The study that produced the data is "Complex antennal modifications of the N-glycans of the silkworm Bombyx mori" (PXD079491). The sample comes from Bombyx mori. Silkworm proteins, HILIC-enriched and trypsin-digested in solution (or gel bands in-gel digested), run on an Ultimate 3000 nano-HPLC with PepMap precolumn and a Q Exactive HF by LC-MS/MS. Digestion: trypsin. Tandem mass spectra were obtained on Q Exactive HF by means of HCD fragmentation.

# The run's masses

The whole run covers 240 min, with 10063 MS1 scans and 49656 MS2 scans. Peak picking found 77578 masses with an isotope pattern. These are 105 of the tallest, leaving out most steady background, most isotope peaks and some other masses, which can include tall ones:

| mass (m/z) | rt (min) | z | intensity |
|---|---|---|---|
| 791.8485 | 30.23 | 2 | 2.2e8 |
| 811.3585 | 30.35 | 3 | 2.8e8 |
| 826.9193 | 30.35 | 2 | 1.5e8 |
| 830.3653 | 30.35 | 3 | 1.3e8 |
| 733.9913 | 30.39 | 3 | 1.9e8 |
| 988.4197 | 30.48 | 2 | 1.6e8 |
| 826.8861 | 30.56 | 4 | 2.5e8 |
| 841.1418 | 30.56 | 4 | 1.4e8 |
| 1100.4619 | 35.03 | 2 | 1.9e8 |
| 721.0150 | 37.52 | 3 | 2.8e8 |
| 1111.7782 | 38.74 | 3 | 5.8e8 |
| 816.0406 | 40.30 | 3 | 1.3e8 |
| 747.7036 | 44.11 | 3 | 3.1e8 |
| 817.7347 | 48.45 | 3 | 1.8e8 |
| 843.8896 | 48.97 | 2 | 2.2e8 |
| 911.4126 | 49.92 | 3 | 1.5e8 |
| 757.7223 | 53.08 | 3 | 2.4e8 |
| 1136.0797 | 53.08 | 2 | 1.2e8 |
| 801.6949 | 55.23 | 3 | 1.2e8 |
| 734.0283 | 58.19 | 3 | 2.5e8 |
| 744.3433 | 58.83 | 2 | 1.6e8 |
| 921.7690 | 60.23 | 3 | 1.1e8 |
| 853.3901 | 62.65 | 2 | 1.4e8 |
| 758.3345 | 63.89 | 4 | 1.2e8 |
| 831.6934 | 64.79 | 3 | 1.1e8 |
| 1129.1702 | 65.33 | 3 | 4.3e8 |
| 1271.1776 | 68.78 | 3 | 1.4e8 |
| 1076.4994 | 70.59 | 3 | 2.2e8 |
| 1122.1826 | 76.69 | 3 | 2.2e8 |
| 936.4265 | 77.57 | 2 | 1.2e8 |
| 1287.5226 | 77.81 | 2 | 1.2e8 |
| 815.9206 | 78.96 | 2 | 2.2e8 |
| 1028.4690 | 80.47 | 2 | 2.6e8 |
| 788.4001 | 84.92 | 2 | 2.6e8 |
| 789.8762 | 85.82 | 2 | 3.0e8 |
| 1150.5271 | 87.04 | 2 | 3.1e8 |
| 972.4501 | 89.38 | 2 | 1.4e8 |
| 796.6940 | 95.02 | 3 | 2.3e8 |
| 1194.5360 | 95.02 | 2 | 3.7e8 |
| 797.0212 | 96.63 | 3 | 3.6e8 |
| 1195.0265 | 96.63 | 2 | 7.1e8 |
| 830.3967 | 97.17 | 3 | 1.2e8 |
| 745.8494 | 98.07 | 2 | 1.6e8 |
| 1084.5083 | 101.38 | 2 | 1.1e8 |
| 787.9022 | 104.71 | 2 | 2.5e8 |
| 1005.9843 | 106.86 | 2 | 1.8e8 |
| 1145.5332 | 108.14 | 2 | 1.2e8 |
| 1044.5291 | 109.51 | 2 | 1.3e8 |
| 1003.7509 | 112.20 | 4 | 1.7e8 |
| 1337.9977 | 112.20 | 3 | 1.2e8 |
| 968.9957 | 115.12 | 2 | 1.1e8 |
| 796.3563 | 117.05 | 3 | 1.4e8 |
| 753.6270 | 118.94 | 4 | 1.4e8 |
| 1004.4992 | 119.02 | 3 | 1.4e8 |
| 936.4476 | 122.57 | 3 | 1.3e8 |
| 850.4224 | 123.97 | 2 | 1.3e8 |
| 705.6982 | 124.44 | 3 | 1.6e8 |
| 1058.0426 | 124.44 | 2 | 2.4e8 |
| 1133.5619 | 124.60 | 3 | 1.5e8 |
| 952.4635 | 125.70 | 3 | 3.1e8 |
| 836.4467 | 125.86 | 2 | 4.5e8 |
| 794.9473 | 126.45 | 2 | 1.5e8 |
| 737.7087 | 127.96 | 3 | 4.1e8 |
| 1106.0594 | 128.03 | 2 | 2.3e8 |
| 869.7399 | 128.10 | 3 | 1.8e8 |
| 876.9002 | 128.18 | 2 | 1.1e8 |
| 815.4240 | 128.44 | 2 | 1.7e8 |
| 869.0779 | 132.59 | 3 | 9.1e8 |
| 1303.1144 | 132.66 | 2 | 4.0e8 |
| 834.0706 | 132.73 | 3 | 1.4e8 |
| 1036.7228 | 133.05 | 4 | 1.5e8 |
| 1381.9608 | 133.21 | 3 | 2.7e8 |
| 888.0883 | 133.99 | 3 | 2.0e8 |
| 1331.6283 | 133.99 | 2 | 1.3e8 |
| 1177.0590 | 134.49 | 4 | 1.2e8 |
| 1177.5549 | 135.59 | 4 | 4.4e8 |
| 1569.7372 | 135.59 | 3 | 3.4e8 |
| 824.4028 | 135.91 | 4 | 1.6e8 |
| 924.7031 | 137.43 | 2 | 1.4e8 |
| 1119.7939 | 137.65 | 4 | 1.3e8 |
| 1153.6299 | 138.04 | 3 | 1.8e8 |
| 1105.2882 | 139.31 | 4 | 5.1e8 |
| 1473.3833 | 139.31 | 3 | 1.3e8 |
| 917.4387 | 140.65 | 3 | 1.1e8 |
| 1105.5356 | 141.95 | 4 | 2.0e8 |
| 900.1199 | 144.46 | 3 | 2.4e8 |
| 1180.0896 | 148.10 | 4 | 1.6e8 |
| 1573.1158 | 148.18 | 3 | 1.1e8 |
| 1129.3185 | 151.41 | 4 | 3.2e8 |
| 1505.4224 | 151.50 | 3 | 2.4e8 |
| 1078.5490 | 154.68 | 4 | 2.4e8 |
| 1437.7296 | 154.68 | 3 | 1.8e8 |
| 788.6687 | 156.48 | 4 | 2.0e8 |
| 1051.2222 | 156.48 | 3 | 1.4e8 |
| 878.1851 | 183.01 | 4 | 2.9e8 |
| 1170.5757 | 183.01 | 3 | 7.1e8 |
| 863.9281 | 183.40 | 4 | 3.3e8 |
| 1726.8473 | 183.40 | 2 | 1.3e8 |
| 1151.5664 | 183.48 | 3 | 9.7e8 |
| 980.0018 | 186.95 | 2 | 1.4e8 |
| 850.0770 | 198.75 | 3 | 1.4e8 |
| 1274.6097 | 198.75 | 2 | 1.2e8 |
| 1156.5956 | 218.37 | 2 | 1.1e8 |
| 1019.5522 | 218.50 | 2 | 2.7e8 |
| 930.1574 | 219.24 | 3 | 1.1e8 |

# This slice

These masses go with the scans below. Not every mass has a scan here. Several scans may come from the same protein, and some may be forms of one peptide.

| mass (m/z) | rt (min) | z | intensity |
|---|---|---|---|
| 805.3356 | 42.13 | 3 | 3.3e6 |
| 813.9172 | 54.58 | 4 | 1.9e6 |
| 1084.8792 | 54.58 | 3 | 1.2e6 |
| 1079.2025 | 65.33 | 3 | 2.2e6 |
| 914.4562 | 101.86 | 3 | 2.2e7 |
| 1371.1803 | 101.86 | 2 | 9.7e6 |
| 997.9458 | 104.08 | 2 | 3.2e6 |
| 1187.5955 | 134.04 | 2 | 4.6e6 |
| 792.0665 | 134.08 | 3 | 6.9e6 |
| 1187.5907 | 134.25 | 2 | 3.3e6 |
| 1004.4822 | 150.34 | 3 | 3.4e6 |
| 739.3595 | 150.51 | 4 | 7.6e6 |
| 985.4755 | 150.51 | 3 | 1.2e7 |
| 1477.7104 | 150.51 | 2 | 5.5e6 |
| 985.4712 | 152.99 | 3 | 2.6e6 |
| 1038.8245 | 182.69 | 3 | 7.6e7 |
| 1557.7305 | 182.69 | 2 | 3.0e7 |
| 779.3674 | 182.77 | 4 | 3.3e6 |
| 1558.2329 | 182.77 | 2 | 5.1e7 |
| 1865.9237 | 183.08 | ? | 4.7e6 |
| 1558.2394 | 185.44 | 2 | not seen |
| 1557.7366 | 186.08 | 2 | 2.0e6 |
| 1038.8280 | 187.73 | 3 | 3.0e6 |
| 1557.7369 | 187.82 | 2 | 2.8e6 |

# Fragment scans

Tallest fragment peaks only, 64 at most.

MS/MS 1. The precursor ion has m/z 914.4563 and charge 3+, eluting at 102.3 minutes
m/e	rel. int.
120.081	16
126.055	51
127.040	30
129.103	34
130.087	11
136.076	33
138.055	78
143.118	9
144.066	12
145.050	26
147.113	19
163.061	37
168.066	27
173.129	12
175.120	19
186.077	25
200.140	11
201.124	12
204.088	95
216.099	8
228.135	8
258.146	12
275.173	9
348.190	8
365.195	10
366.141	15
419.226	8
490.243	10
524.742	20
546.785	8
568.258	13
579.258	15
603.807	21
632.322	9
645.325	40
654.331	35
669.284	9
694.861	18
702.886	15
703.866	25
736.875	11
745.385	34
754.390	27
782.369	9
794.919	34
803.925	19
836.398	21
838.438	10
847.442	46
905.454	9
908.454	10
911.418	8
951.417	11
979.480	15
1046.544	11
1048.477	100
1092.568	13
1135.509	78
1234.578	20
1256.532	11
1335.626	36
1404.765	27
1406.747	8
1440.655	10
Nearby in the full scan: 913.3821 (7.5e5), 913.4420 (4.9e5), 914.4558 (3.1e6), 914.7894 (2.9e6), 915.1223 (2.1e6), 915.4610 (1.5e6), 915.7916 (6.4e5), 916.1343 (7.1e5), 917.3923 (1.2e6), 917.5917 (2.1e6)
Rank 1: INHLGHSGYLNTVTVSPDGSLC(cam)ASGGK
Chance of being right: 0.99
Assigned peaks: y(1)-18 at 129.103, y(1)-17 at 130.087, imm Y at 136.076, y(1) at 147.113, internal TV-28 at 173.129, a(2) at 200.140, internal TV at 201.124, internal NT at 216.099, b(2) at 228.135, internal GSL at 258.146, y(4) at 348.190, b(3) at 365.195, y(5) at 419.226, b(9)^2+ at 490.243, y(11)^2+ at 524.742, b(10)^2+ at 546.785, y(12)^2+ at 568.258, y(6) at 579.258, b(11)^2+ at 603.807, b(12)-18^2+ at 645.325, b(12)^2+ at 654.331, b(13)-18^2+ at 694.861, b(13)^2+ at 703.866, b(14)-18^2+ at 745.385, b(14)^2+ at 754.390, b(15)-18^2+ at 794.919, b(15)^2+ at 803.925, y(9) at 836.398, b(16)-18^2+ at 838.438, b(16)^2+ at 847.442, parent-18^3+ at 908.454, y(10) at 951.417, b(9) at 979.480, y(11) at 1048.477, b(10) at 1092.568, y(12) at 1135.509, y(13) at 1234.578, y(14) at 1335.626

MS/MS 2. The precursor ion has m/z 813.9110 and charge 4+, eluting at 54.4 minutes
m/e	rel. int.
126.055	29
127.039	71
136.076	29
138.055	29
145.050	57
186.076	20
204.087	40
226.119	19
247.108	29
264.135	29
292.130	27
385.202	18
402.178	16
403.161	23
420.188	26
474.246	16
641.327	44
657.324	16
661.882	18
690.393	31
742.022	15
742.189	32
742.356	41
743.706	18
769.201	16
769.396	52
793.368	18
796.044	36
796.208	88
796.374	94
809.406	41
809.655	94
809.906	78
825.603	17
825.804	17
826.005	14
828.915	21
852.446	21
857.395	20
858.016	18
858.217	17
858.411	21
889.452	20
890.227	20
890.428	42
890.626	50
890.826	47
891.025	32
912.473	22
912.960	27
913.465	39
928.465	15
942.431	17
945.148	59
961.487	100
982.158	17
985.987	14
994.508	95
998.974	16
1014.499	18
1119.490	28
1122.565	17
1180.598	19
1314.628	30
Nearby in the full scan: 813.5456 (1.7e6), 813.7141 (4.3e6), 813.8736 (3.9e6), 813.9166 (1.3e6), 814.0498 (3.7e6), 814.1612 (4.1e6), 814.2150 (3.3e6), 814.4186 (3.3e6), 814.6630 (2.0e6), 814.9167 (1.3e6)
Rank 1: QYQPAPAHPAAGAAPPAPAQTHQPQPPGGASGAR
Chance of being right: 0.90
Assigned peaks: imm Y at 136.076, a(2) at 264.135, b(2) at 292.130, y(9)^2+ at 385.202, b(3)-18 at 402.178, b(3)-17 at 403.161, b(3) at 420.188, internal PAPAH at 474.246, y(20)^3+ at 641.327, b(14)-18^2+ at 657.324, y(9) at 769.396, parent-18^4+ at 809.406, parent-17^4+ at 809.655, parent-17^4+ 13C at 809.906, y(17)^2+ at 828.915, y(19)^2+ at 912.960, y(19)^2+ 13C at 913.465, y(31)^3+ at 945.148, y(20)^2+ at 961.487, y(11) at 994.508, y(12) at 1122.565, y(26)^2+ at 1180.598, b(14)-17 at 1314.628

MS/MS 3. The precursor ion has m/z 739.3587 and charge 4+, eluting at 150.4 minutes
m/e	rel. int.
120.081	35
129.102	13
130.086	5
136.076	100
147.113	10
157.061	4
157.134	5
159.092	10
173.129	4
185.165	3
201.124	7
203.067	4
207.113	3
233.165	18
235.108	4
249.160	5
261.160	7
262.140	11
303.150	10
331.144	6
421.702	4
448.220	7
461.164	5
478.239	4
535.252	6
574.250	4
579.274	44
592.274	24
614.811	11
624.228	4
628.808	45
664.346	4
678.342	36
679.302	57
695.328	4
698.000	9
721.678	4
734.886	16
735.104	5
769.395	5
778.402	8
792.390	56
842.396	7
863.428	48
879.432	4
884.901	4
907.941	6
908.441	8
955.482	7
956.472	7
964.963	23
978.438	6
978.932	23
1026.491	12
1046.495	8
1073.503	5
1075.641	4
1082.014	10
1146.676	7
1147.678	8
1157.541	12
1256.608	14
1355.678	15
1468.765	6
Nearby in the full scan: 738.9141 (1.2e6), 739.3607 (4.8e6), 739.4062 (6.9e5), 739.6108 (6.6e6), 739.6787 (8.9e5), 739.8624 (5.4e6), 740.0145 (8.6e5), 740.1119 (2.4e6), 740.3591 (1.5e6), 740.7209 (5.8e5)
Rank 1: LYGHSHFISDVVLSSDGNYALSGSWDK
Chance of being right: 0.99
Assigned peaks: imm F at 120.081, y(1)-18 at 129.102, y(1)-17 at 130.086, imm Y at 136.076, y(1) at 147.113, imm W at 159.092, internal IS-28 at 173.129, internal IS at 201.124, internal SD at 203.067, internal YA-28 at 207.113, internal FI-28 at 233.165, internal YA at 235.108, a(2) at 249.160, internal FI at 261.160, y(2) at 262.140, b(7)^2+ at 421.702, y(3) at 448.220, b(8)^2+ at 478.239, y(4) at 535.252, b(10)^2+ at 579.274, y(5) at 592.274, b(11)^2+ at 628.808, b(12)^2+ at 678.342, y(6) at 679.302, b(6) at 695.328, b(19)^3+ at 698.000, b(20)^3+ at 721.678, b(13)^2+ at 734.886, parent-17^4+ at 735.104, b(14)-18^2+ at 769.395, b(14)^2+ at 778.402, y(7) at 792.390, b(7) at 842.396, y(8) at 863.428, b(16)^2+ at 879.432, b(17)^2+ at 907.941, b(17)^2+ 13C at 908.441, b(8) at 955.482, b(18)^2+ at 964.963, y(9) at 1026.491, b(19)^2+ at 1046.495, b(20)-17^2+ at 1073.503, b(20)^2+ at 1082.014, b(10) at 1157.541, b(11) at 1256.608, b(12) at 1355.678, b(13) at 1468.765

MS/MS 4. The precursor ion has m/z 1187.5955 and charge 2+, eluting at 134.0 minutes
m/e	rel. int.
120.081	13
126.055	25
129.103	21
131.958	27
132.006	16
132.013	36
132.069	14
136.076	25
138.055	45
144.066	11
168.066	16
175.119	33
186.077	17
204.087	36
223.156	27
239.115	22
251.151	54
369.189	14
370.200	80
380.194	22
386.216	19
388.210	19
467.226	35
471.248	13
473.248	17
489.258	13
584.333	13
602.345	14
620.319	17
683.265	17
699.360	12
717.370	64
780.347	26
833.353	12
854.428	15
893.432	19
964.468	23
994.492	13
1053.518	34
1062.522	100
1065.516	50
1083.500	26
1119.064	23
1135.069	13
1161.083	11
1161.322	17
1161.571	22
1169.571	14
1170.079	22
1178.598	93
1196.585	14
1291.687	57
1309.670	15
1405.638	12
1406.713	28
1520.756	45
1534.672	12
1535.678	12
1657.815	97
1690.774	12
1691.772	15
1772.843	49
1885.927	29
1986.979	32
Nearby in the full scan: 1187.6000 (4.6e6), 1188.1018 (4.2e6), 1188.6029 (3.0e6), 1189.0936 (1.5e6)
Rank 1: HLHTLDHNDIITALC(cam)FSPNR
Chance of being right: 0.99
Assigned peaks: imm F at 120.081, y(1) at 175.119, a(2) at 223.156, internal HT at 239.115, b(2) at 251.151, y(3)-17 at 369.189, b(3)-18 at 370.200, y(3) at 386.216, b(3) at 388.210, internal HTLD at 467.226, b(4)-18 at 471.248, y(4) at 473.248, b(4) at 489.258, b(5)-18 at 584.333, b(5) at 602.345, y(5) at 620.319, b(6)-18 at 699.360, b(6) at 717.370, y(6) at 780.347, b(7) at 854.428, y(7) at 893.432, y(8) at 964.468, y(18)-18^2+ at 1053.518, y(18)^2+ at 1062.522, y(9) at 1065.516, b(9) at 1083.500, y(19)^2+ at 1119.064, y(10)-17 at 1161.571, y(10) at 1178.598, b(10) at 1196.585, y(11) at 1291.687, b(11) at 1309.670, y(12) at 1406.713, y(13) at 1520.756, y(14) at 1657.815, y(15) at 1772.843, y(16) at 1885.927, y(17) at 1986.979

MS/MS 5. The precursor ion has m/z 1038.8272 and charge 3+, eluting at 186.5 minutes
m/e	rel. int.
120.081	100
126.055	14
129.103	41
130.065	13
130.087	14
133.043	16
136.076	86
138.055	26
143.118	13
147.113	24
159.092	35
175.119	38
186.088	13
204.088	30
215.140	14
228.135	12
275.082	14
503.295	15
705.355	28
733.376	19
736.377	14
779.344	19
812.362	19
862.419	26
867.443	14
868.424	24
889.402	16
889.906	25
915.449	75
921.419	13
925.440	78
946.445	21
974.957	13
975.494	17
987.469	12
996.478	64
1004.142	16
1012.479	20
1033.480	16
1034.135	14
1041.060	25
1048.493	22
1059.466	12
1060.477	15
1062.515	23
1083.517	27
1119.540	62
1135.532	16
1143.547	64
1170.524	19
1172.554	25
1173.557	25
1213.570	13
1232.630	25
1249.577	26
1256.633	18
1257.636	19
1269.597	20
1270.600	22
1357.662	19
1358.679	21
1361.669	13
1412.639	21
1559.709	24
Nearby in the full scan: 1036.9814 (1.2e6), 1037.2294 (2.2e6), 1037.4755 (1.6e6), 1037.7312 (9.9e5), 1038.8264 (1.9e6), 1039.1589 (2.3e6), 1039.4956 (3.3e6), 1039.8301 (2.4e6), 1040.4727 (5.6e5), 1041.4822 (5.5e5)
Rank 1: TDPPQC(cam)LSLAWSTDGQTLFAGYSDNTIR
Chance of being right: 0.90
Assigned peaks: imm F at 120.081, imm C(cam) at 133.043, imm Y at 136.076, imm W at 159.092, y(1) at 175.119, y(4) at 503.295, y(6) at 705.355, b(7) at 812.362, y(7) at 868.424, y(8) at 925.440, y(9) at 996.478, b(9) at 1012.479, b(10) at 1083.517, y(10) at 1143.547, y(11) at 1256.633, y(11) 13C at 1257.636, b(11) at 1269.597, b(11) 13C at 1270.600

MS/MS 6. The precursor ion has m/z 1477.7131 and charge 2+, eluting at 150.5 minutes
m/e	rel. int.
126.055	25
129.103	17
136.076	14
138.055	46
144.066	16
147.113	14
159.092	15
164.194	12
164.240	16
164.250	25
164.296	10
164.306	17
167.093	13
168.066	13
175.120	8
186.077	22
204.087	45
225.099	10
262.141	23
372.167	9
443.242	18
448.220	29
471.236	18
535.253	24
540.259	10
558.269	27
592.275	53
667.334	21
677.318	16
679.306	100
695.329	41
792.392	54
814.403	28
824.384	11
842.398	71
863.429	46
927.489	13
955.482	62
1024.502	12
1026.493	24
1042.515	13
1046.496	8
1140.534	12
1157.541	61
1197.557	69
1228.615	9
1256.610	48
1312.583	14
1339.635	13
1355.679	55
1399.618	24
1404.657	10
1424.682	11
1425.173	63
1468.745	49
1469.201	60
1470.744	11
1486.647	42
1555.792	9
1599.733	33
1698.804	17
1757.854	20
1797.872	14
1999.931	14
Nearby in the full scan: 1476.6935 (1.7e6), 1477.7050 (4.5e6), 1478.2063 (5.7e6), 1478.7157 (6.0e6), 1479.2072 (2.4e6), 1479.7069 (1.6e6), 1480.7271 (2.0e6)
The same neutral mass as scan 3, at another charge and at about the same time. Recurring here: scan 3's y(2), y(3), y(4), y(5), y(6), y(7), y(8) and y(9).
Rank 1: LYGHSHFISDVVLSSDGNYALSGSWDK
Chance of being right: 0.99
Assigned peaks: y(1)-18 at 129.103, imm Y at 136.076, y(1) at 147.113, imm W at 159.092, internal HS at 225.099, y(2) at 262.141, internal SHF at 372.167, a(4) at 443.242, y(3) at 448.220, b(4) at 471.236, y(4) at 535.253, b(5)-18 at 540.259, b(5) at 558.269, y(5) at 592.275, a(6) at 667.334, b(6)-18 at 677.318, y(6) at 679.306, b(6) at 695.329, y(7) at 792.392, a(7) at 814.403, b(7)-18 at 824.384, b(7) at 842.398, y(8) at 863.429, a(8) at 927.489, b(8) at 955.482, b(9)-18 at 1024.502, y(9) at 1026.493, b(9) at 1042.515, b(19)^2+ at 1046.496, y(10) at 1140.534, b(10) at 1157.541, y(11) at 1197.557, a(11) at 1228.615, b(11) at 1256.610, y(12) at 1312.583, y(25)^2+ at 1339.635, b(12) at 1355.679, y(13) at 1399.618, b(26)^2+ at 1404.657, parent-17^2+ at 1469.201, y(14) at 1486.647, b(14) at 1555.792, y(15) at 1599.733, y(16) at 1698.804, b(16) at 1757.854, y(17) at 1797.872, y(19) at 1999.931

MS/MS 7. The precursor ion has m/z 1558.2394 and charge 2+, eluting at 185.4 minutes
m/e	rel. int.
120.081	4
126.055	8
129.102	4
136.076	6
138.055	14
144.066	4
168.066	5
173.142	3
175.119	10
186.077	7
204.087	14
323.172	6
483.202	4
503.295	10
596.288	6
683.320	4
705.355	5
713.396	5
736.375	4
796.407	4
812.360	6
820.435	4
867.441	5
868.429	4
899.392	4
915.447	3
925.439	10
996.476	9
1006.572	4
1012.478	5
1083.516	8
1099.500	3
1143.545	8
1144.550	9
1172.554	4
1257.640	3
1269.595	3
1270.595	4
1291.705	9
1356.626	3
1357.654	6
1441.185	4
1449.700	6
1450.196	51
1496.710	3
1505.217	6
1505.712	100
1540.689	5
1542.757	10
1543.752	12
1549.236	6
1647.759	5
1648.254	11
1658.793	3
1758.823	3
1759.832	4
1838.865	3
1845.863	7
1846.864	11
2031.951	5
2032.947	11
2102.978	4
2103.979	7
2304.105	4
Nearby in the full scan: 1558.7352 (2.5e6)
Rank 1: TDPPQC(cam)LSLAWSTDGQTLFAGYSDNTIR via the M+1 peak
Chance of being right: 0.85
Assigned peaks: imm F at 120.081, imm Y at 136.076, y(1) at 175.119, internal PPQ at 323.172, internal PPQC(cam) at 483.202, y(4) at 503.295, internal PPQC(cam)L at 596.288, internal PPQC(cam)LS at 683.320, y(6) at 705.355, b(7) at 812.360, b(8) at 899.392, y(8) at 925.439, y(9) at 996.476, b(9) at 1012.478, b(10) at 1083.516, y(10) at 1143.545, y(10) 13C at 1144.550, b(11) at 1269.595, b(11) 13C at 1270.595, b(12) at 1356.626, y(26)-17^2+ at 1441.185, y(26)^2+ at 1449.700, y(26)^2+ 13C at 1450.196, y(14) at 1542.757, y(14) 13C at 1543.752, y(16) at 1758.823, y(16) 13C at 1759.832, y(17) at 1845.863, y(17) 13C at 1846.864, y(18) at 2031.951, y(18) 13C at 2032.947, y(19) at 2102.978, y(19) 13C at 2103.979

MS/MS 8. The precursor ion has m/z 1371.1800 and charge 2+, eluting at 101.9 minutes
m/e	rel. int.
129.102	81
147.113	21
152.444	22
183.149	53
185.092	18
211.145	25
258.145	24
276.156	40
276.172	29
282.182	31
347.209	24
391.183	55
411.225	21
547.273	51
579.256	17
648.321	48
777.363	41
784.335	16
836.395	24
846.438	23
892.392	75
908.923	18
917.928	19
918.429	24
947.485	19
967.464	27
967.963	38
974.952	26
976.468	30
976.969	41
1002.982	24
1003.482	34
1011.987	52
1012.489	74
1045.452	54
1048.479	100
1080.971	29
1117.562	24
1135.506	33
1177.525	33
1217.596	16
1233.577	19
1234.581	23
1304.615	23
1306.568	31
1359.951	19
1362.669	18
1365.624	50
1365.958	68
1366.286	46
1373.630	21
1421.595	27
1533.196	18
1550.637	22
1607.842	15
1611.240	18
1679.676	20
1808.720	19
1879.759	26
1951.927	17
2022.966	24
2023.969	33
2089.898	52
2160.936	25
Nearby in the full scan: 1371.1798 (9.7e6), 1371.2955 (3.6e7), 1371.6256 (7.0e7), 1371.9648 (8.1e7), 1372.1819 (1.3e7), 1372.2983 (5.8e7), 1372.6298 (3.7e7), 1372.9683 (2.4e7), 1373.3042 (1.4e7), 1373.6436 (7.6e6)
The same neutral mass as scan 1, at another charge and at about the same time. Shared peaks include scan 1's y(1), y(6), y(9), y(11), y(12) and y(13).
Rank 1: INHLGHSGYLNTVTVSPDGSLC(cam)ASGGK
Chance of being right: 0.60
Assigned peaks: y(1)-18 at 129.102, y(1) at 147.113, y(6) at 579.256, y(9) at 836.395, y(11) at 1048.479, y(12) at 1135.506, y(13) at 1234.581, parent-17^2+ at 1362.669
Likely interfering peptide: FKAPETTATGNDASTTGTTVAPIAEEEDEEGVDETGVDEK (3+), giving y(2) at 276.156, b(2) at 276.172, b(3) at 347.209, y(3) at 391.183, y(5) at 547.273, y(6) at 648.321, y(7) at 777.363, b(8) at 846.438, y(8) at 892.392, b(9) at 947.485, y(11) at 1177.525, b(12) at 1233.577, b(13) at 1304.615, y(12) at 1306.568, y(13) at 1421.595, y(14) at 1550.637, y(15) at 1679.676, y(16) at 1808.720, y(17) at 1879.759, b(20) at 1951.927, b(21) at 2022.966, y(19) at 2089.898, y(20) at 2160.936

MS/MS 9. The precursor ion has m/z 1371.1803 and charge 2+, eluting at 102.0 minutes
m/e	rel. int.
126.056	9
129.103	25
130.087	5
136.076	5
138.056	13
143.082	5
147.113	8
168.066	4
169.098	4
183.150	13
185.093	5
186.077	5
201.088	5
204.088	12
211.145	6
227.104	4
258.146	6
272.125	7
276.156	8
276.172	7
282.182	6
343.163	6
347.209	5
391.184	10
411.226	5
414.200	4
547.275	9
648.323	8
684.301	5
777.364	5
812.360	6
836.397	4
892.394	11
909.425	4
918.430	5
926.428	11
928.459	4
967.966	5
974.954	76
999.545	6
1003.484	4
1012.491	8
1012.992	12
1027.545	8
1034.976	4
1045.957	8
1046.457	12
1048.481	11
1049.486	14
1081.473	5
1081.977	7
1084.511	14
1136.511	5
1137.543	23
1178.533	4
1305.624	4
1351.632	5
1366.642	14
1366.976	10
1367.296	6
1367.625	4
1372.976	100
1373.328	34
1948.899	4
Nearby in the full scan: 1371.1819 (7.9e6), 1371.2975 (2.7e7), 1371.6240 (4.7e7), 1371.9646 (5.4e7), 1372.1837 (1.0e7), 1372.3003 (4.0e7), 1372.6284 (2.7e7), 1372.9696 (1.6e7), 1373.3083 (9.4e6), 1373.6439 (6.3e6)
Same neutral mass as scan 1, at another charge and at about the same time. The peaks in common include that scan's y(1), y(9) and y(11).
Rank 1: INHLGHSGYLNTVTVSPDGSLC(cam)ASGGK
Chance of being right: 0.60
Other contenders: M(ox)EIMFQELVSSERRNVQLVC(cam)EK (prob. 0.15)
Assigned peaks for the leading candidate: y(1)-18 at 129.103, y(1)-17 at 130.087, imm Y at 136.076, y(1) at 147.113, y(9) at 836.397, y(11) at 1048.481, y(11) 13C at 1049.486, y(26)-18^2+ at 1305.624
Likely interfering peptide: FKAPETTATGNDASTTGTTVAPIAEEEDEEGVDETGVDEK (3+), giving y(2) at 276.156, b(2) at 276.172, b(3) at 347.209, y(3) at 391.184, y(5) at 547.275, y(6) at 648.323, y(7) at 777.364, y(8) at 892.394

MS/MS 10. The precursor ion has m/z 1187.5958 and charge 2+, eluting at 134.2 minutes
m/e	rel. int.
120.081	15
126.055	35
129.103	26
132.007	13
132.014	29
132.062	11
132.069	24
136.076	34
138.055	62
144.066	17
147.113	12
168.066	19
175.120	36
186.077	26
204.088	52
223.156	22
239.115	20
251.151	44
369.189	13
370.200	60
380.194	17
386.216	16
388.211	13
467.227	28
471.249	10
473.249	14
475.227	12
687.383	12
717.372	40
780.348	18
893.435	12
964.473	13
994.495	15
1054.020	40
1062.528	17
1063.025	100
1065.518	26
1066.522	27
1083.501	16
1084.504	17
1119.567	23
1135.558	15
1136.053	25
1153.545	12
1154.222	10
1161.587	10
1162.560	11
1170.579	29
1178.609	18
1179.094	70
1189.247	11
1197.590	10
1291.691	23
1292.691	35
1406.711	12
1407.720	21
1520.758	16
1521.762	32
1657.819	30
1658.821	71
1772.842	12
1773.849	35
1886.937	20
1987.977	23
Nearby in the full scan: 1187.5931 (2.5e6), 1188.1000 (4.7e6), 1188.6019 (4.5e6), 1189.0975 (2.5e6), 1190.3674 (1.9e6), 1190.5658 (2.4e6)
Same precursor as scan 4 and at about the same time. Shared peaks include scan 4's y(9), y(10), y(11), y(12), y(13), y(14), y(15) and y(18)^2+.
Rank 1: HLHTLDHNDIITALC(cam)FSPNR
Chance of being right: 0.99
Assigned peaks: imm F at 120.081, y(1) at 175.120, a(2) at 223.156, b(2) at 251.151, y(3)-17 at 369.189, b(3)-18 at 370.200, y(3) at 386.216, b(3) at 388.211, internal HTLD at 467.227, b(4)-18 at 471.249, y(4) at 473.249, b(6) at 717.372, y(6) at 780.348, y(7) at 893.435, y(8) at 964.473, y(18)^2+ at 1062.528, y(9) at 1065.518, y(9) 13C at 1066.522, b(9) at 1083.501, b(9) 13C at 1084.504, y(10)-17 at 1161.587, y(10) at 1178.609, y(11) at 1291.691, y(11) 13C at 1292.691, y(12) at 1406.711, y(13) at 1520.758, y(14) at 1657.819, y(15) at 1772.842

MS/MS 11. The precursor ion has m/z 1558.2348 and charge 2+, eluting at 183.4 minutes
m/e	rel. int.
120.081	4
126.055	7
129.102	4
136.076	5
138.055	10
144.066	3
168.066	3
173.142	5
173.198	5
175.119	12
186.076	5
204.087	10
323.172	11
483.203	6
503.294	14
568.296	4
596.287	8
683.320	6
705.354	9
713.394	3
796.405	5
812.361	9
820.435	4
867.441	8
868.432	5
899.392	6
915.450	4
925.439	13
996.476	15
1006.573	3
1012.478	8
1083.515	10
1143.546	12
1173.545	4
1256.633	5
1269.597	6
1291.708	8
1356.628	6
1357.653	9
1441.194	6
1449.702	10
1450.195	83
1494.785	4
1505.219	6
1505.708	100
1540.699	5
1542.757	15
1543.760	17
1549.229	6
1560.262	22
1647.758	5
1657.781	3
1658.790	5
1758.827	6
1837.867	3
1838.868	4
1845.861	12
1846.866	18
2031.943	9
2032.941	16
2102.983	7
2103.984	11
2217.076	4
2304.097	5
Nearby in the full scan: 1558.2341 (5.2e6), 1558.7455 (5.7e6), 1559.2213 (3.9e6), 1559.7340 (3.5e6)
Rank 1: TDPPQC(cam)LSLAWSTDGQTLFAGYSDNTIR via the M+1 peak
Chance of being right: 0.85
Assigned peaks: imm F at 120.081, imm Y at 136.076, y(1) at 175.119, internal PPQ at 323.172, internal PPQC(cam) at 483.203, y(4) at 503.294, internal PPQC(cam)L at 596.287, internal PPQC(cam)LS at 683.320, y(6) at 705.354, b(7) at 812.361, b(8) at 899.392, y(8) at 925.439, y(9) at 996.476, b(9) at 1012.478, b(10) at 1083.515, y(10) at 1143.546, y(11) at 1256.633, b(11) at 1269.597, b(12) at 1356.628, y(26)^2+ at 1449.702, y(26)^2+ 13C at 1450.195, y(14) at 1542.757, y(14) 13C at 1543.760, parent-17^2+ at 1549.229, y(15) at 1657.781, y(15) 13C at 1658.790, y(16) at 1758.827, y(17) at 1845.861, y(17) 13C at 1846.866, y(18) at 2031.943, y(18) 13C at 2032.941, y(19) at 2102.983, y(19) 13C at 2103.984

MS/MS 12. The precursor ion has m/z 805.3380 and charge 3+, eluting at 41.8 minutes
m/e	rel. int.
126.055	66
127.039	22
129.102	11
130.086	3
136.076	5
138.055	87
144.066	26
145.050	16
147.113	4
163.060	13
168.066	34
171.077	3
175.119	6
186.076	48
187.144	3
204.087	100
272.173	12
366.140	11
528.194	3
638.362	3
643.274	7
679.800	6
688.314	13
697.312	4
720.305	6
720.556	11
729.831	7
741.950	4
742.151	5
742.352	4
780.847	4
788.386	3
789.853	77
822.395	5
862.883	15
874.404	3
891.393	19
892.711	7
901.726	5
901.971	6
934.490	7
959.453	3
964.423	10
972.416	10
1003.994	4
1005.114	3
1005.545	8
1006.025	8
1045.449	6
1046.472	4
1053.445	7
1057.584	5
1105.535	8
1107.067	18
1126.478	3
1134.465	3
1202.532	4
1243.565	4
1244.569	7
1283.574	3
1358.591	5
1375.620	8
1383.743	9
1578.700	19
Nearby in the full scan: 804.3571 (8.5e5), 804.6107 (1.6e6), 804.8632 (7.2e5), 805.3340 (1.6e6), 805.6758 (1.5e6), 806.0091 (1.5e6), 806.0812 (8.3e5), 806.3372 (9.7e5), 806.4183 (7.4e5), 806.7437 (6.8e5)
Rank 1: TN(HexNAc2Hex3Fuc1)NSHC(cam)LGGYPR
Chance of being right: 0.90
Assigned peaks: imm Y at 136.076, oxonium HexNAc fragment at 138.055, oxonium HexNAc fragment at 144.066, oxonium HexNAc-2H2O at 168.066, y(1) at 175.119, oxonium HexNAc-H2O at 186.076, oxonium HexNAc at 204.087, y(2) at 272.173, oxonium HexHexNAc at 366.140, oxonium Hex2HexNAc at 528.194, Y0^2+ at 688.314, Y1^2+ at 789.853, y(7) at 822.395, Y1+Fuc^2+ at 862.883, Y2^2+ at 891.393, y(8) at 959.453, Y2+Fuc^2+ at 964.423, Y3^2+ at 972.416, Y4^2+ at 1053.445, Y5^2+ at 1134.465, Y0 at 1375.620, Y1 at 1578.700

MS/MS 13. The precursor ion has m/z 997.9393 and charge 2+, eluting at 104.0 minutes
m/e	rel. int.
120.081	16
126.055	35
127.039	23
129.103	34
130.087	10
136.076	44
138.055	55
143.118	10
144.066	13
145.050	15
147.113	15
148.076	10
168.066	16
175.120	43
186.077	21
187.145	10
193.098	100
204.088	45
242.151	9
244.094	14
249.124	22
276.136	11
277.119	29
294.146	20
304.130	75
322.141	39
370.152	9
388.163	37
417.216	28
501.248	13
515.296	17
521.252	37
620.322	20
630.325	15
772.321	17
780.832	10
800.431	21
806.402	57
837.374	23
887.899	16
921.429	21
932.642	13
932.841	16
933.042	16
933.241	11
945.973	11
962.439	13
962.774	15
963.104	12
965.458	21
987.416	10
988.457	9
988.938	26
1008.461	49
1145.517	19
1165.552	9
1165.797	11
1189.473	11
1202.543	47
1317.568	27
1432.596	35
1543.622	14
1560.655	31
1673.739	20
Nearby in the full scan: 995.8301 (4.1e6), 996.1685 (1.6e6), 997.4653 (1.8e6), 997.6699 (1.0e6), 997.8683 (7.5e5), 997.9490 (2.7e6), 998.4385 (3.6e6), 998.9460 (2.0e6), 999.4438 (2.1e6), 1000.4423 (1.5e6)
Rank 1: (cam)-YTIQDDGHSDWVSC(cam)VR
Chance of being right: 0.80
Assigned peaks: imm Y at 136.076, y(1) at 175.120, a(1) at 193.098, internal IQ at 242.151, internal QD at 244.094, a(2) at 294.146, b(2)-18 at 304.130, b(2) at 322.141, b(3)-18 at 417.216, y(4) at 521.252, y(5) at 620.322, y(13)^2+ at 780.832, y(6) at 806.402, y(14)^2+ at 837.374, y(15)^2+ at 887.899, y(7) at 921.429, b(8) at 987.416, parent-18^2+ at 988.938, y(8) at 1008.461, y(9) at 1145.517, b(10) at 1189.473, y(10) at 1202.543, y(11) at 1317.568, y(12) at 1432.596, y(13) at 1560.655, y(14) at 1673.739

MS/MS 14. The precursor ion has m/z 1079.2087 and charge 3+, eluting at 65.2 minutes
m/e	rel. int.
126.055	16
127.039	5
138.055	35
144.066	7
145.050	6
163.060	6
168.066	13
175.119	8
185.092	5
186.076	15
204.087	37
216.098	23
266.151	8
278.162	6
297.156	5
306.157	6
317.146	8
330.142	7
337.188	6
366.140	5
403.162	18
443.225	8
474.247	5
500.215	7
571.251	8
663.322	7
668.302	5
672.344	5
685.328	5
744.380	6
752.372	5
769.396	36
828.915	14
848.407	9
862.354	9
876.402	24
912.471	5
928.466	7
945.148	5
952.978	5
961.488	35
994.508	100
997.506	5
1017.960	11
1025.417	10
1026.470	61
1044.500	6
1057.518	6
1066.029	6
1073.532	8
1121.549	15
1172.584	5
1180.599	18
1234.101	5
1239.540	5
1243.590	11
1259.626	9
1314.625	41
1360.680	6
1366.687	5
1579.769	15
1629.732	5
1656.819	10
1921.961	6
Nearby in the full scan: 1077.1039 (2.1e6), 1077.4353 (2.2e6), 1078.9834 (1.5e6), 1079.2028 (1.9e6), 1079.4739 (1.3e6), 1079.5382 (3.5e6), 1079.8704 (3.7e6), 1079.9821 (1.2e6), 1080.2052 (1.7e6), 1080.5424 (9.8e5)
Compared with scan 2, the neutral mass is about 17.01 Da lighter. The peaks in common include that scan's y(9), y(11), y(17)^2+, y(20)^2+, y(26)^2+ and y(31)^3+.
Rank 1: (pyro)-QYQPAPAHPAAGAAPPAPAQTHQPQPPGGASGAR
Chance of being right: 0.90
Assigned peaks: y(1) at 175.119, internal GAS at 216.098, internal PAP at 266.151, internal QPA at 297.156, internal PAH at 306.157, internal PAPA at 337.188, b(3) at 403.162, internal PAPAH at 474.247, b(4) at 500.215, b(5) at 571.251, internal PAQTHQ at 663.322, b(6) at 668.302, y(8) at 672.344, y(9)-17 at 752.372, y(9) at 769.396, y(17)^2+ at 828.915, a(8) at 848.407, b(8) at 876.402, y(31)^3+ at 945.148, y(20)-17^2+ at 952.978, y(20)^2+ at 961.488, y(11) at 994.508, b(10) at 1044.500, b(22)^2+ at 1057.518, parent-17^3+ at 1073.532, b(23)^2+ at 1121.549, y(26)^2+ at 1180.599, b(25)^2+ at 1234.101, b(13) at 1243.590, y(13) at 1259.626, b(14) at 1314.625, y(14) at 1360.680, b(17) at 1579.769, y(17) at 1656.819, y(20) at 1921.961

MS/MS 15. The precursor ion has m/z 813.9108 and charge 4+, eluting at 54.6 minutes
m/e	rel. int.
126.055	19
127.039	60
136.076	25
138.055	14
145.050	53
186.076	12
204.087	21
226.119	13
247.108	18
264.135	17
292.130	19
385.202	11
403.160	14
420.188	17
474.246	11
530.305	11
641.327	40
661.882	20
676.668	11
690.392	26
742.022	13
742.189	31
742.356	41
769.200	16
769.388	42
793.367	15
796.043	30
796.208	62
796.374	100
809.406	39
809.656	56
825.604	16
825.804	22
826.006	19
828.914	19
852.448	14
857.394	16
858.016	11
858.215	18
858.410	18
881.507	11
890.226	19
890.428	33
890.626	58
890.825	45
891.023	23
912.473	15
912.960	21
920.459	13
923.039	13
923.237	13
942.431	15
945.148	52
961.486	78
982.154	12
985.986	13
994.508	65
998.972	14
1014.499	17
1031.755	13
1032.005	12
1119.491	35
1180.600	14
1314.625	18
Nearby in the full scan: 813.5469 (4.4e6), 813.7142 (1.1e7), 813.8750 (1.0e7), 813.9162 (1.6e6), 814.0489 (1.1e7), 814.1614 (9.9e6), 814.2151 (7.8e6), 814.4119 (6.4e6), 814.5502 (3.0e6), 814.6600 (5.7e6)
Same precursor as scan 2 and at about the same time. Shared peaks include scan 2's y(9)^2+, y(11), y(17)^2+, y(19)^2+, y(20)^2+, y(20)^3+, y(26)^2+ and y(31)^3+.
Rank 1: QYQPAPAHPAAGAAPPAPAQTHQPQPPGGASGAR
Chance of being right: 0.60
Assigned peaks: imm Y at 136.076, a(2) at 264.135, b(2) at 292.130, y(9)^2+ at 385.202, b(3)-17 at 403.160, b(3) at 420.188, internal PAPAH at 474.246, y(20)^3+ at 641.327, parent-18^4+ at 809.406, parent-17^4+ at 809.656, y(17)^2+ at 828.914, y(19)^2+ at 912.960, y(31)^3+ at 945.148, y(20)^2+ at 961.486, y(11) at 994.508, y(26)^2+ at 1180.600, b(14)-17 at 1314.625

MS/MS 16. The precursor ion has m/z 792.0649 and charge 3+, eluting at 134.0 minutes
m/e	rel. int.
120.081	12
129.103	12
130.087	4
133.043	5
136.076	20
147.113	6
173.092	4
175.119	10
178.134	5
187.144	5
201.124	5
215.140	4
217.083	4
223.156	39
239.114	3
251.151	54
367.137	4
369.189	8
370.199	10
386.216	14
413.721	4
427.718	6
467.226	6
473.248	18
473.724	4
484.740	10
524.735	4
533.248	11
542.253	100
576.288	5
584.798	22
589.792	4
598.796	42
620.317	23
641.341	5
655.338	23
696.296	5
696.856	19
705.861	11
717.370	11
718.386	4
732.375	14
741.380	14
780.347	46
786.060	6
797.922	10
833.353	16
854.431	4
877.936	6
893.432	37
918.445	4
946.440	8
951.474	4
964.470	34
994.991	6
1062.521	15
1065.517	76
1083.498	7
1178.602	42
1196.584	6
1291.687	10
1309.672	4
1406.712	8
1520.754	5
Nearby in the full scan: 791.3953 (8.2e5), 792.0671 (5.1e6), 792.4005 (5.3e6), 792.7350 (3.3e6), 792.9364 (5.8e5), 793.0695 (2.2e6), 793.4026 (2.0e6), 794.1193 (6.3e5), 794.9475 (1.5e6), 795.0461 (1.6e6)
Same neutral mass as scan 4, at another charge and at about the same time. Recurring here: scan 4's y(7), y(8), y(9), y(10), y(11), y(12), y(13) and y(18)^2+.
Rank 1: HLHTLDHNDIITALC(cam)FSPNR
Chance of being right: 0.99
Assigned peaks: imm F at 120.081, imm C(cam) at 133.043, internal TA at 173.092, y(1) at 175.119, internal TL-28 at 187.144, internal TL at 215.140, a(2) at 223.156, internal HT at 239.114, b(2) at 251.151, internal DHN at 367.137, y(3)-17 at 369.189, b(3)-18 at 370.199, y(3) at 386.216, b(7)^2+ at 427.718, internal HTLD at 467.226, y(4) at 473.248, b(8)^2+ at 484.740, b(9)-18^2+ at 533.248, b(9)^2+ at 542.253, b(10)^2+ at 598.796, y(5) at 620.317, b(11)^2+ at 655.338, b(12)-18^2+ at 696.856, b(12)^2+ at 705.861, b(6) at 717.370, b(13)-18^2+ at 732.375, b(13)^2+ at 741.380, y(6) at 780.347, parent-18^3+ at 786.060, b(14)^2+ at 797.922, b(7) at 854.431, b(15)^2+ at 877.936, y(7) at 893.432, b(16)^2+ at 951.474, y(8) at 964.470, b(17)^2+ at 994.991, y(18)^2+ at 1062.521, y(9) at 1065.517, b(9) at 1083.498, y(10) at 1178.602, b(10) at 1196.584, y(11) at 1291.687, b(11) at 1309.672, y(12) at 1406.712, y(13) at 1520.754

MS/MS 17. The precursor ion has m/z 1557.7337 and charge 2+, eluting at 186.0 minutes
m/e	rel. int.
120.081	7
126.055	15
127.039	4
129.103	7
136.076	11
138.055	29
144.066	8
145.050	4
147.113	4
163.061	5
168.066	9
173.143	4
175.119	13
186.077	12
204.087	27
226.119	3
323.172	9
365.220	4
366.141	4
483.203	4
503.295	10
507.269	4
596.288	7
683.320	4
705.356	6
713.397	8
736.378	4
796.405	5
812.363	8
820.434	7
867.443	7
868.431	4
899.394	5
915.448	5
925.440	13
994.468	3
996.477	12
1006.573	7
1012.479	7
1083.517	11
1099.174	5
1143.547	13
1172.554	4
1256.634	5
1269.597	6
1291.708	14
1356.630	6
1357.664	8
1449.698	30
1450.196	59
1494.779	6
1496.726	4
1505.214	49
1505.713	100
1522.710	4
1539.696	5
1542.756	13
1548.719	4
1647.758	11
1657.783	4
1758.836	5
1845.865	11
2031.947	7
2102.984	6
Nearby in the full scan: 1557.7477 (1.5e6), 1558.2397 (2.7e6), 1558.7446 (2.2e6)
The same neutral mass as scan 5, in a different charge state and at about the same time. Recurring here: that scan's b(11), y(1), y(4), y(6), y(8), y(9), y(10) and y(11).
Rank 1: TDPPQC(cam)LSLAWSTDGQTLFAGYSDNTIR
Chance of being right: 0.99
Assigned peaks: imm F at 120.081, imm Y at 136.076, y(1) at 175.119, internal PPQ at 323.172, internal PPQC(cam) at 483.203, y(4) at 503.295, internal PPQC(cam)L at 596.288, internal PPQC(cam)LS at 683.320, y(6) at 705.356, b(7) at 812.363, b(8) at 899.394, y(8) at 925.440, b(9)-18 at 994.468, y(9) at 996.477, b(9) at 1012.479, b(10) at 1083.517, y(10) at 1143.547, y(11) at 1256.634, b(11) at 1269.597, b(12) at 1356.630, y(26)^2+ at 1449.698, y(26)^2+ 13C at 1450.196, y(14) at 1542.756, parent-18^2+ at 1548.719, y(15) at 1657.783, y(16) at 1758.836, y(17) at 1845.865, y(18) at 2031.947, y(19) at 2102.984

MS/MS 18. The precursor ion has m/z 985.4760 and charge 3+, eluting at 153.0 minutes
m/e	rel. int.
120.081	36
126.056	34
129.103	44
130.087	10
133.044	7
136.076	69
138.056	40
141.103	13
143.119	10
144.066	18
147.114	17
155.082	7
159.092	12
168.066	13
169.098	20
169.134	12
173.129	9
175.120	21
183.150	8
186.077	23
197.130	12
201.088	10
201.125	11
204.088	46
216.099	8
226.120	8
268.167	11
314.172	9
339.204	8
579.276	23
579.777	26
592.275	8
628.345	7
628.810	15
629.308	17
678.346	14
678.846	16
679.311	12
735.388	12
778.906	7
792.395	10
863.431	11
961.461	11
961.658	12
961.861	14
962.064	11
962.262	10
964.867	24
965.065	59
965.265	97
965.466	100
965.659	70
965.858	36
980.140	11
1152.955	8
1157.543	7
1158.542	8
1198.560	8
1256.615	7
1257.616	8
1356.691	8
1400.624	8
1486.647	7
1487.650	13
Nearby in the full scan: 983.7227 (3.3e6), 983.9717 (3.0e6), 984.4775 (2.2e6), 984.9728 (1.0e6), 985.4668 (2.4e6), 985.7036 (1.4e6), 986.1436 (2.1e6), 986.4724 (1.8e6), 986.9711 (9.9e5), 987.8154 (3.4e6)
Same neutral mass as scan 3, in a different charge state, but 3 min later. The peaks in common include scan 3's b(11), b(11)^2+, b(12)^2+, y(1), y(5), y(6), y(7) and y(8).
Rank 1: LYGHSHFISDVVLSSDGNYALSGSWDK
Chance of being right: 0.90
Assigned peaks: imm F at 120.081, y(1)-18 at 129.103, y(1)-17 at 130.087, imm Y at 136.076, y(1) at 147.114, imm W at 159.092, y(3)-17^2+ at 216.099, internal DVV at 314.172, b(10)^2+ at 579.276, b(10)^2+ 13C at 579.777, y(5) at 592.275, b(11)^2+ at 628.810, b(11)^2+ 13C at 629.308, b(12)^2+ at 678.346, b(12)^2+ 13C at 678.846, y(6) at 679.311, y(7) at 792.395, y(8) at 863.431, b(10) at 1157.543, b(10) 13C at 1158.542, b(11) at 1256.615, b(11) 13C at 1257.616, y(14) at 1486.647, y(14) 13C at 1487.650

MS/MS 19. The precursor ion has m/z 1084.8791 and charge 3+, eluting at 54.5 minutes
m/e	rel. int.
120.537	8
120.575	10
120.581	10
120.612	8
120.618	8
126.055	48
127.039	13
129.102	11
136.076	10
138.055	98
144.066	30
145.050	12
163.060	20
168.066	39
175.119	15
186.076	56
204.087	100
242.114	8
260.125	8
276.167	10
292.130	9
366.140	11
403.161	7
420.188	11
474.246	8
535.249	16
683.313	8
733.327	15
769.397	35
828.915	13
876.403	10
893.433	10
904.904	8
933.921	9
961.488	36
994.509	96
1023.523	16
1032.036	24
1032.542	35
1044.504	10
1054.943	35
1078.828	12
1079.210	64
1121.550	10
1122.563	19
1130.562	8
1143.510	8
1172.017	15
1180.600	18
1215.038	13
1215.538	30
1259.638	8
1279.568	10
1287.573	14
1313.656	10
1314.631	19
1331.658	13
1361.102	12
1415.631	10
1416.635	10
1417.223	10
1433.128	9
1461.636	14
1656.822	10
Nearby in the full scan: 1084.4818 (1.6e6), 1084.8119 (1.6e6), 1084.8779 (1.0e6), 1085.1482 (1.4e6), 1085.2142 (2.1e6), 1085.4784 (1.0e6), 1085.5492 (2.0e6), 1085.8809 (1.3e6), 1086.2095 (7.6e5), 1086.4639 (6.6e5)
The same neutral mass as scan 2, in a different charge state and at about the same time. Shared peaks include that scan's b(2), b(3), y(9), y(11), y(12), y(17)^2+, y(20)^2+ and y(26)^2+.
Rank 1: QYQPAPAHPAAGAAPPAPAQTHQPQPPGGASGAR
Chance of being right: 0.90
Assigned peaks: imm Y at 136.076, y(1) at 175.119, b(2) at 292.130, b(3)-17 at 403.161, b(3) at 420.188, internal PAPAH at 474.246, y(9) at 769.397, y(17)^2+ at 828.915, b(8)-17 at 876.403, b(8) at 893.433, y(20)^2+ at 961.488, y(11) at 994.509, y(22)-18^2+ at 1023.523, b(23)-17^2+ at 1121.550, y(12) at 1122.563, y(26)^2+ at 1180.600, y(13) at 1259.638, b(14)-17 at 1314.631, b(14) at 1331.658, y(31)^2+ at 1417.223, y(17) at 1656.822

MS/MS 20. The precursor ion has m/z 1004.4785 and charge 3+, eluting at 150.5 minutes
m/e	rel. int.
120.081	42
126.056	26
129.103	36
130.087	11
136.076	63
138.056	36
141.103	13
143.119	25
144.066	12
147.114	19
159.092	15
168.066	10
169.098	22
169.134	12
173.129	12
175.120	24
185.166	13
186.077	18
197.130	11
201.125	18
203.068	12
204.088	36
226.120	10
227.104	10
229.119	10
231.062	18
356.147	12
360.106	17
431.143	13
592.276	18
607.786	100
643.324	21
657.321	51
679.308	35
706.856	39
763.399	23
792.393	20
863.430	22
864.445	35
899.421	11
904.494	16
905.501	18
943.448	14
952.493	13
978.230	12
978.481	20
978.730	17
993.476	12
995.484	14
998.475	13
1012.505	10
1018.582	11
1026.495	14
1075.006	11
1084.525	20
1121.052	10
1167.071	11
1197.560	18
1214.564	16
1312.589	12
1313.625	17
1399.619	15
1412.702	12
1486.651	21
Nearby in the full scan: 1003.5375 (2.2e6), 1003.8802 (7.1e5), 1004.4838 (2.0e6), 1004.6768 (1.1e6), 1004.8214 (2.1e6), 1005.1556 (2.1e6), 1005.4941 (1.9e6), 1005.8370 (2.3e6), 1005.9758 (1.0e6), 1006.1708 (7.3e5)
Rank 1: LYGH(cam)SHFISDVVLSSDGNYALSGSWDK
Chance of being right: 0.25
Other contenders: LYGHSH(cam)FISDVVLSSDGNYALSGSWDK (prob. 0.25); (cam)-LYGHSHFISDVVLSSDGNYALSGSWDK (prob. 0.05)
Assigned peaks for the leading candidate: imm F at 120.081, y(1)-18 at 129.103, y(1)-17 at 130.087, imm Y at 136.076, y(1) at 147.114, imm W at 159.092, internal IS-28 at 173.129, internal IS at 201.125, internal SD at 203.068, y(5) at 592.276, b(10)^2+ at 607.786, b(11)^2+ at 657.321, y(6) at 679.308, b(12)^2+ at 706.856, b(13)^2+ at 763.399, y(7) at 792.393, y(8) at 863.430, b(7) at 899.421, b(18)^2+ at 993.476, parent-18^3+ at 998.475, b(8) at 1012.505, y(9) at 1026.495, b(19)^2+ at 1075.006, b(21)^2+ at 1167.071, y(11) at 1197.560, b(10) at 1214.564, y(12) at 1312.589, b(11) at 1313.625, y(13) at 1399.619, b(12) at 1412.702, y(14) at 1486.651

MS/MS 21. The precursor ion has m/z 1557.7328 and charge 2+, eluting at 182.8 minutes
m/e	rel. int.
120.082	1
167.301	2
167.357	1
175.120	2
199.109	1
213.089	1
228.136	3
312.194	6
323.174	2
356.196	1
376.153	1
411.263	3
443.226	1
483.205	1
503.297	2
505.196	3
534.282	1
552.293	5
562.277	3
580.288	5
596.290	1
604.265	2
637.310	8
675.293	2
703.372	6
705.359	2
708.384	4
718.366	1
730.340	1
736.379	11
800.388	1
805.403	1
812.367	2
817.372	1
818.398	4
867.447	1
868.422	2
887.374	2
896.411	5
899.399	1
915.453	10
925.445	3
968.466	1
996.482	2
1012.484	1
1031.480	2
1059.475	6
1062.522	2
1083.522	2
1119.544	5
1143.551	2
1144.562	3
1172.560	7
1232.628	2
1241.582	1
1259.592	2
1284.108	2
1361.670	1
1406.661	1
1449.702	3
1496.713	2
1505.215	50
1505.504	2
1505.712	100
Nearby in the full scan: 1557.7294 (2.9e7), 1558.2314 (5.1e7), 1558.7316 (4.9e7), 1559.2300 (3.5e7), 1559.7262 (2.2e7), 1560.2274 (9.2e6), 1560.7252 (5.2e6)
Same precursor as scan 17, but 3 min earlier. Recurring here: that scan's b(10), y(1), y(4), y(6), y(8), y(9), y(10) and y(26)^2+.
Rank 1: TDPPQC(cam)LSLAWSTDGQTLFAGYSDNTIR
Chance of being right: 0.90
Assigned peaks: imm F at 120.082, y(1) at 175.120, y(4) at 503.297, y(6) at 705.359, b(7) at 812.367, y(7) at 868.422, b(8) at 899.399, y(8) at 925.445, y(9) at 996.482, b(9) at 1012.484, b(10) at 1083.522, y(10) at 1143.551, y(26)^2+ at 1449.702

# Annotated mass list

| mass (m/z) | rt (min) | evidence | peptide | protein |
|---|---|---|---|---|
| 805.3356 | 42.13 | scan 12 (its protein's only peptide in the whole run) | TN(HexNAc2Hex3Fuc1)NSHC(cam)LGGYPR | Apyrase (A0A8R2ALT1) (rests on one peptide) |
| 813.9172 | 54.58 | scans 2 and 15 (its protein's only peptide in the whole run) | QYQPAPAHPAAGAAPPAPAQTHQPQPPGGASGAR | PUM-HD domain-containing protein (A0A8R2R5B7) (rests on one peptide) |
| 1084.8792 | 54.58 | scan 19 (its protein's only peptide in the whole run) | QYQPAPAHPAAGAAPPAPAQTHQPQPPGGASGAR | PUM-HD domain-containing protein (A0A8R2R5B7) (rests on one peptide) |
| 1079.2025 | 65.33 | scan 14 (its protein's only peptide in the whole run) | (pyro)-QYQPAPAHPAAGAAPPAPAQTHQPQPPGGASGAR | PUM-HD domain-containing protein (A0A8R2R5B7) (rests on one peptide) |
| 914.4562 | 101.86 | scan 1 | INHLGHSGYLNTVTVSPDGSLC(cam)ASGGK | Small ribosomal subunit protein RACK1 (Q2F5M4) |
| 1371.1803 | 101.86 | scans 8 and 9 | INHLGHSGYLNTVTVSPDGSLC(cam)ASGGK (uncertain) | Small ribosomal subunit protein RACK1 (Q2F5M4), if the peptide is right |
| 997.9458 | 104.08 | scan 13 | (cam)-YTIQDDGHSDWVSC(cam)VR (uncertain) | Small ribosomal subunit protein RACK1 (Q2F5M4), if the peptide is right |
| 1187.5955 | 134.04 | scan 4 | HLHTLDHNDIITALC(cam)FSPNR | Small ribosomal subunit protein RACK1 (Q2F5M4) |
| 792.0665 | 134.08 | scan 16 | HLHTLDHNDIITALC(cam)FSPNR | Small ribosomal subunit protein RACK1 (Q2F5M4) |
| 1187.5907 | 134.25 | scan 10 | HLHTLDHNDIITALC(cam)FSPNR | Small ribosomal subunit protein RACK1 (Q2F5M4) |
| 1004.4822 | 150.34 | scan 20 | LYGH(cam)SHFISDVVLSSDGNYALSGSWDK (only a guess) | Small ribosomal subunit protein RACK1 (Q2F5M4), if the peptide is right |
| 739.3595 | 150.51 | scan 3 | LYGHSHFISDVVLSSDGNYALSGSWDK | Small ribosomal subunit protein RACK1 (Q2F5M4) |
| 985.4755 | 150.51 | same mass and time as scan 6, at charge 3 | LYGHSHFISDVVLSSDGNYALSGSWDK | Small ribosomal subunit protein RACK1 (Q2F5M4) |
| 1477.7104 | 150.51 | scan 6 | LYGHSHFISDVVLSSDGNYALSGSWDK | Small ribosomal subunit protein RACK1 (Q2F5M4) |
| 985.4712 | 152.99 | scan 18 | LYGHSHFISDVVLSSDGNYALSGSWDK | Small ribosomal subunit protein RACK1 (Q2F5M4) |
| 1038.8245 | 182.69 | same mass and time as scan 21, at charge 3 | TDPPQC(cam)LSLAWSTDGQTLFAGYSDNTIR | Small ribosomal subunit protein RACK1 (Q2F5M4) |
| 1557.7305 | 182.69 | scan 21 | TDPPQC(cam)LSLAWSTDGQTLFAGYSDNTIR | Small ribosomal subunit protein RACK1 (Q2F5M4) |
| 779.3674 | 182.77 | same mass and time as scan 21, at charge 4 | TDPPQC(cam)LSLAWSTDGQTLFAGYSDNTIR | Small ribosomal subunit protein RACK1 (Q2F5M4) |
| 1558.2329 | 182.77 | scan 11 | TDPPQC(cam)LSLAWSTDGQTLFAGYSDNTIR via the M+1 peak | Small ribosomal subunit protein RACK1 (Q2F5M4) |
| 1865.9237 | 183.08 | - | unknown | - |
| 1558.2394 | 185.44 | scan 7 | TDPPQC(cam)LSLAWSTDGQTLFAGYSDNTIR via the M+1 peak | Small ribosomal subunit protein RACK1 (Q2F5M4) |
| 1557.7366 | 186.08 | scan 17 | TDPPQC(cam)LSLAWSTDGQTLFAGYSDNTIR | Small ribosomal subunit protein RACK1 (Q2F5M4) |
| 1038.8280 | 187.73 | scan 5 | TDPPQC(cam)LSLAWSTDGQTLFAGYSDNTIR | Small ribosomal subunit protein RACK1 (Q2F5M4) |
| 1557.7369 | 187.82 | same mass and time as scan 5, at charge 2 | TDPPQC(cam)LSLAWSTDGQTLFAGYSDNTIR | Small ribosomal subunit protein RACK1 (Q2F5M4) |

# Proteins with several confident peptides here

- Scans 1, 3, 4, 5, 6, 7, 10, 11, 16, 17, 18 and 21: 4 peptides of Small ribosomal subunit protein RACK1 (692968, Q2F5M4). These scans cover residues 59-85, 186-212, 226-245 and 283-310 of its 319 residues. Scans 8, 9, 13 and 20 may belong here too.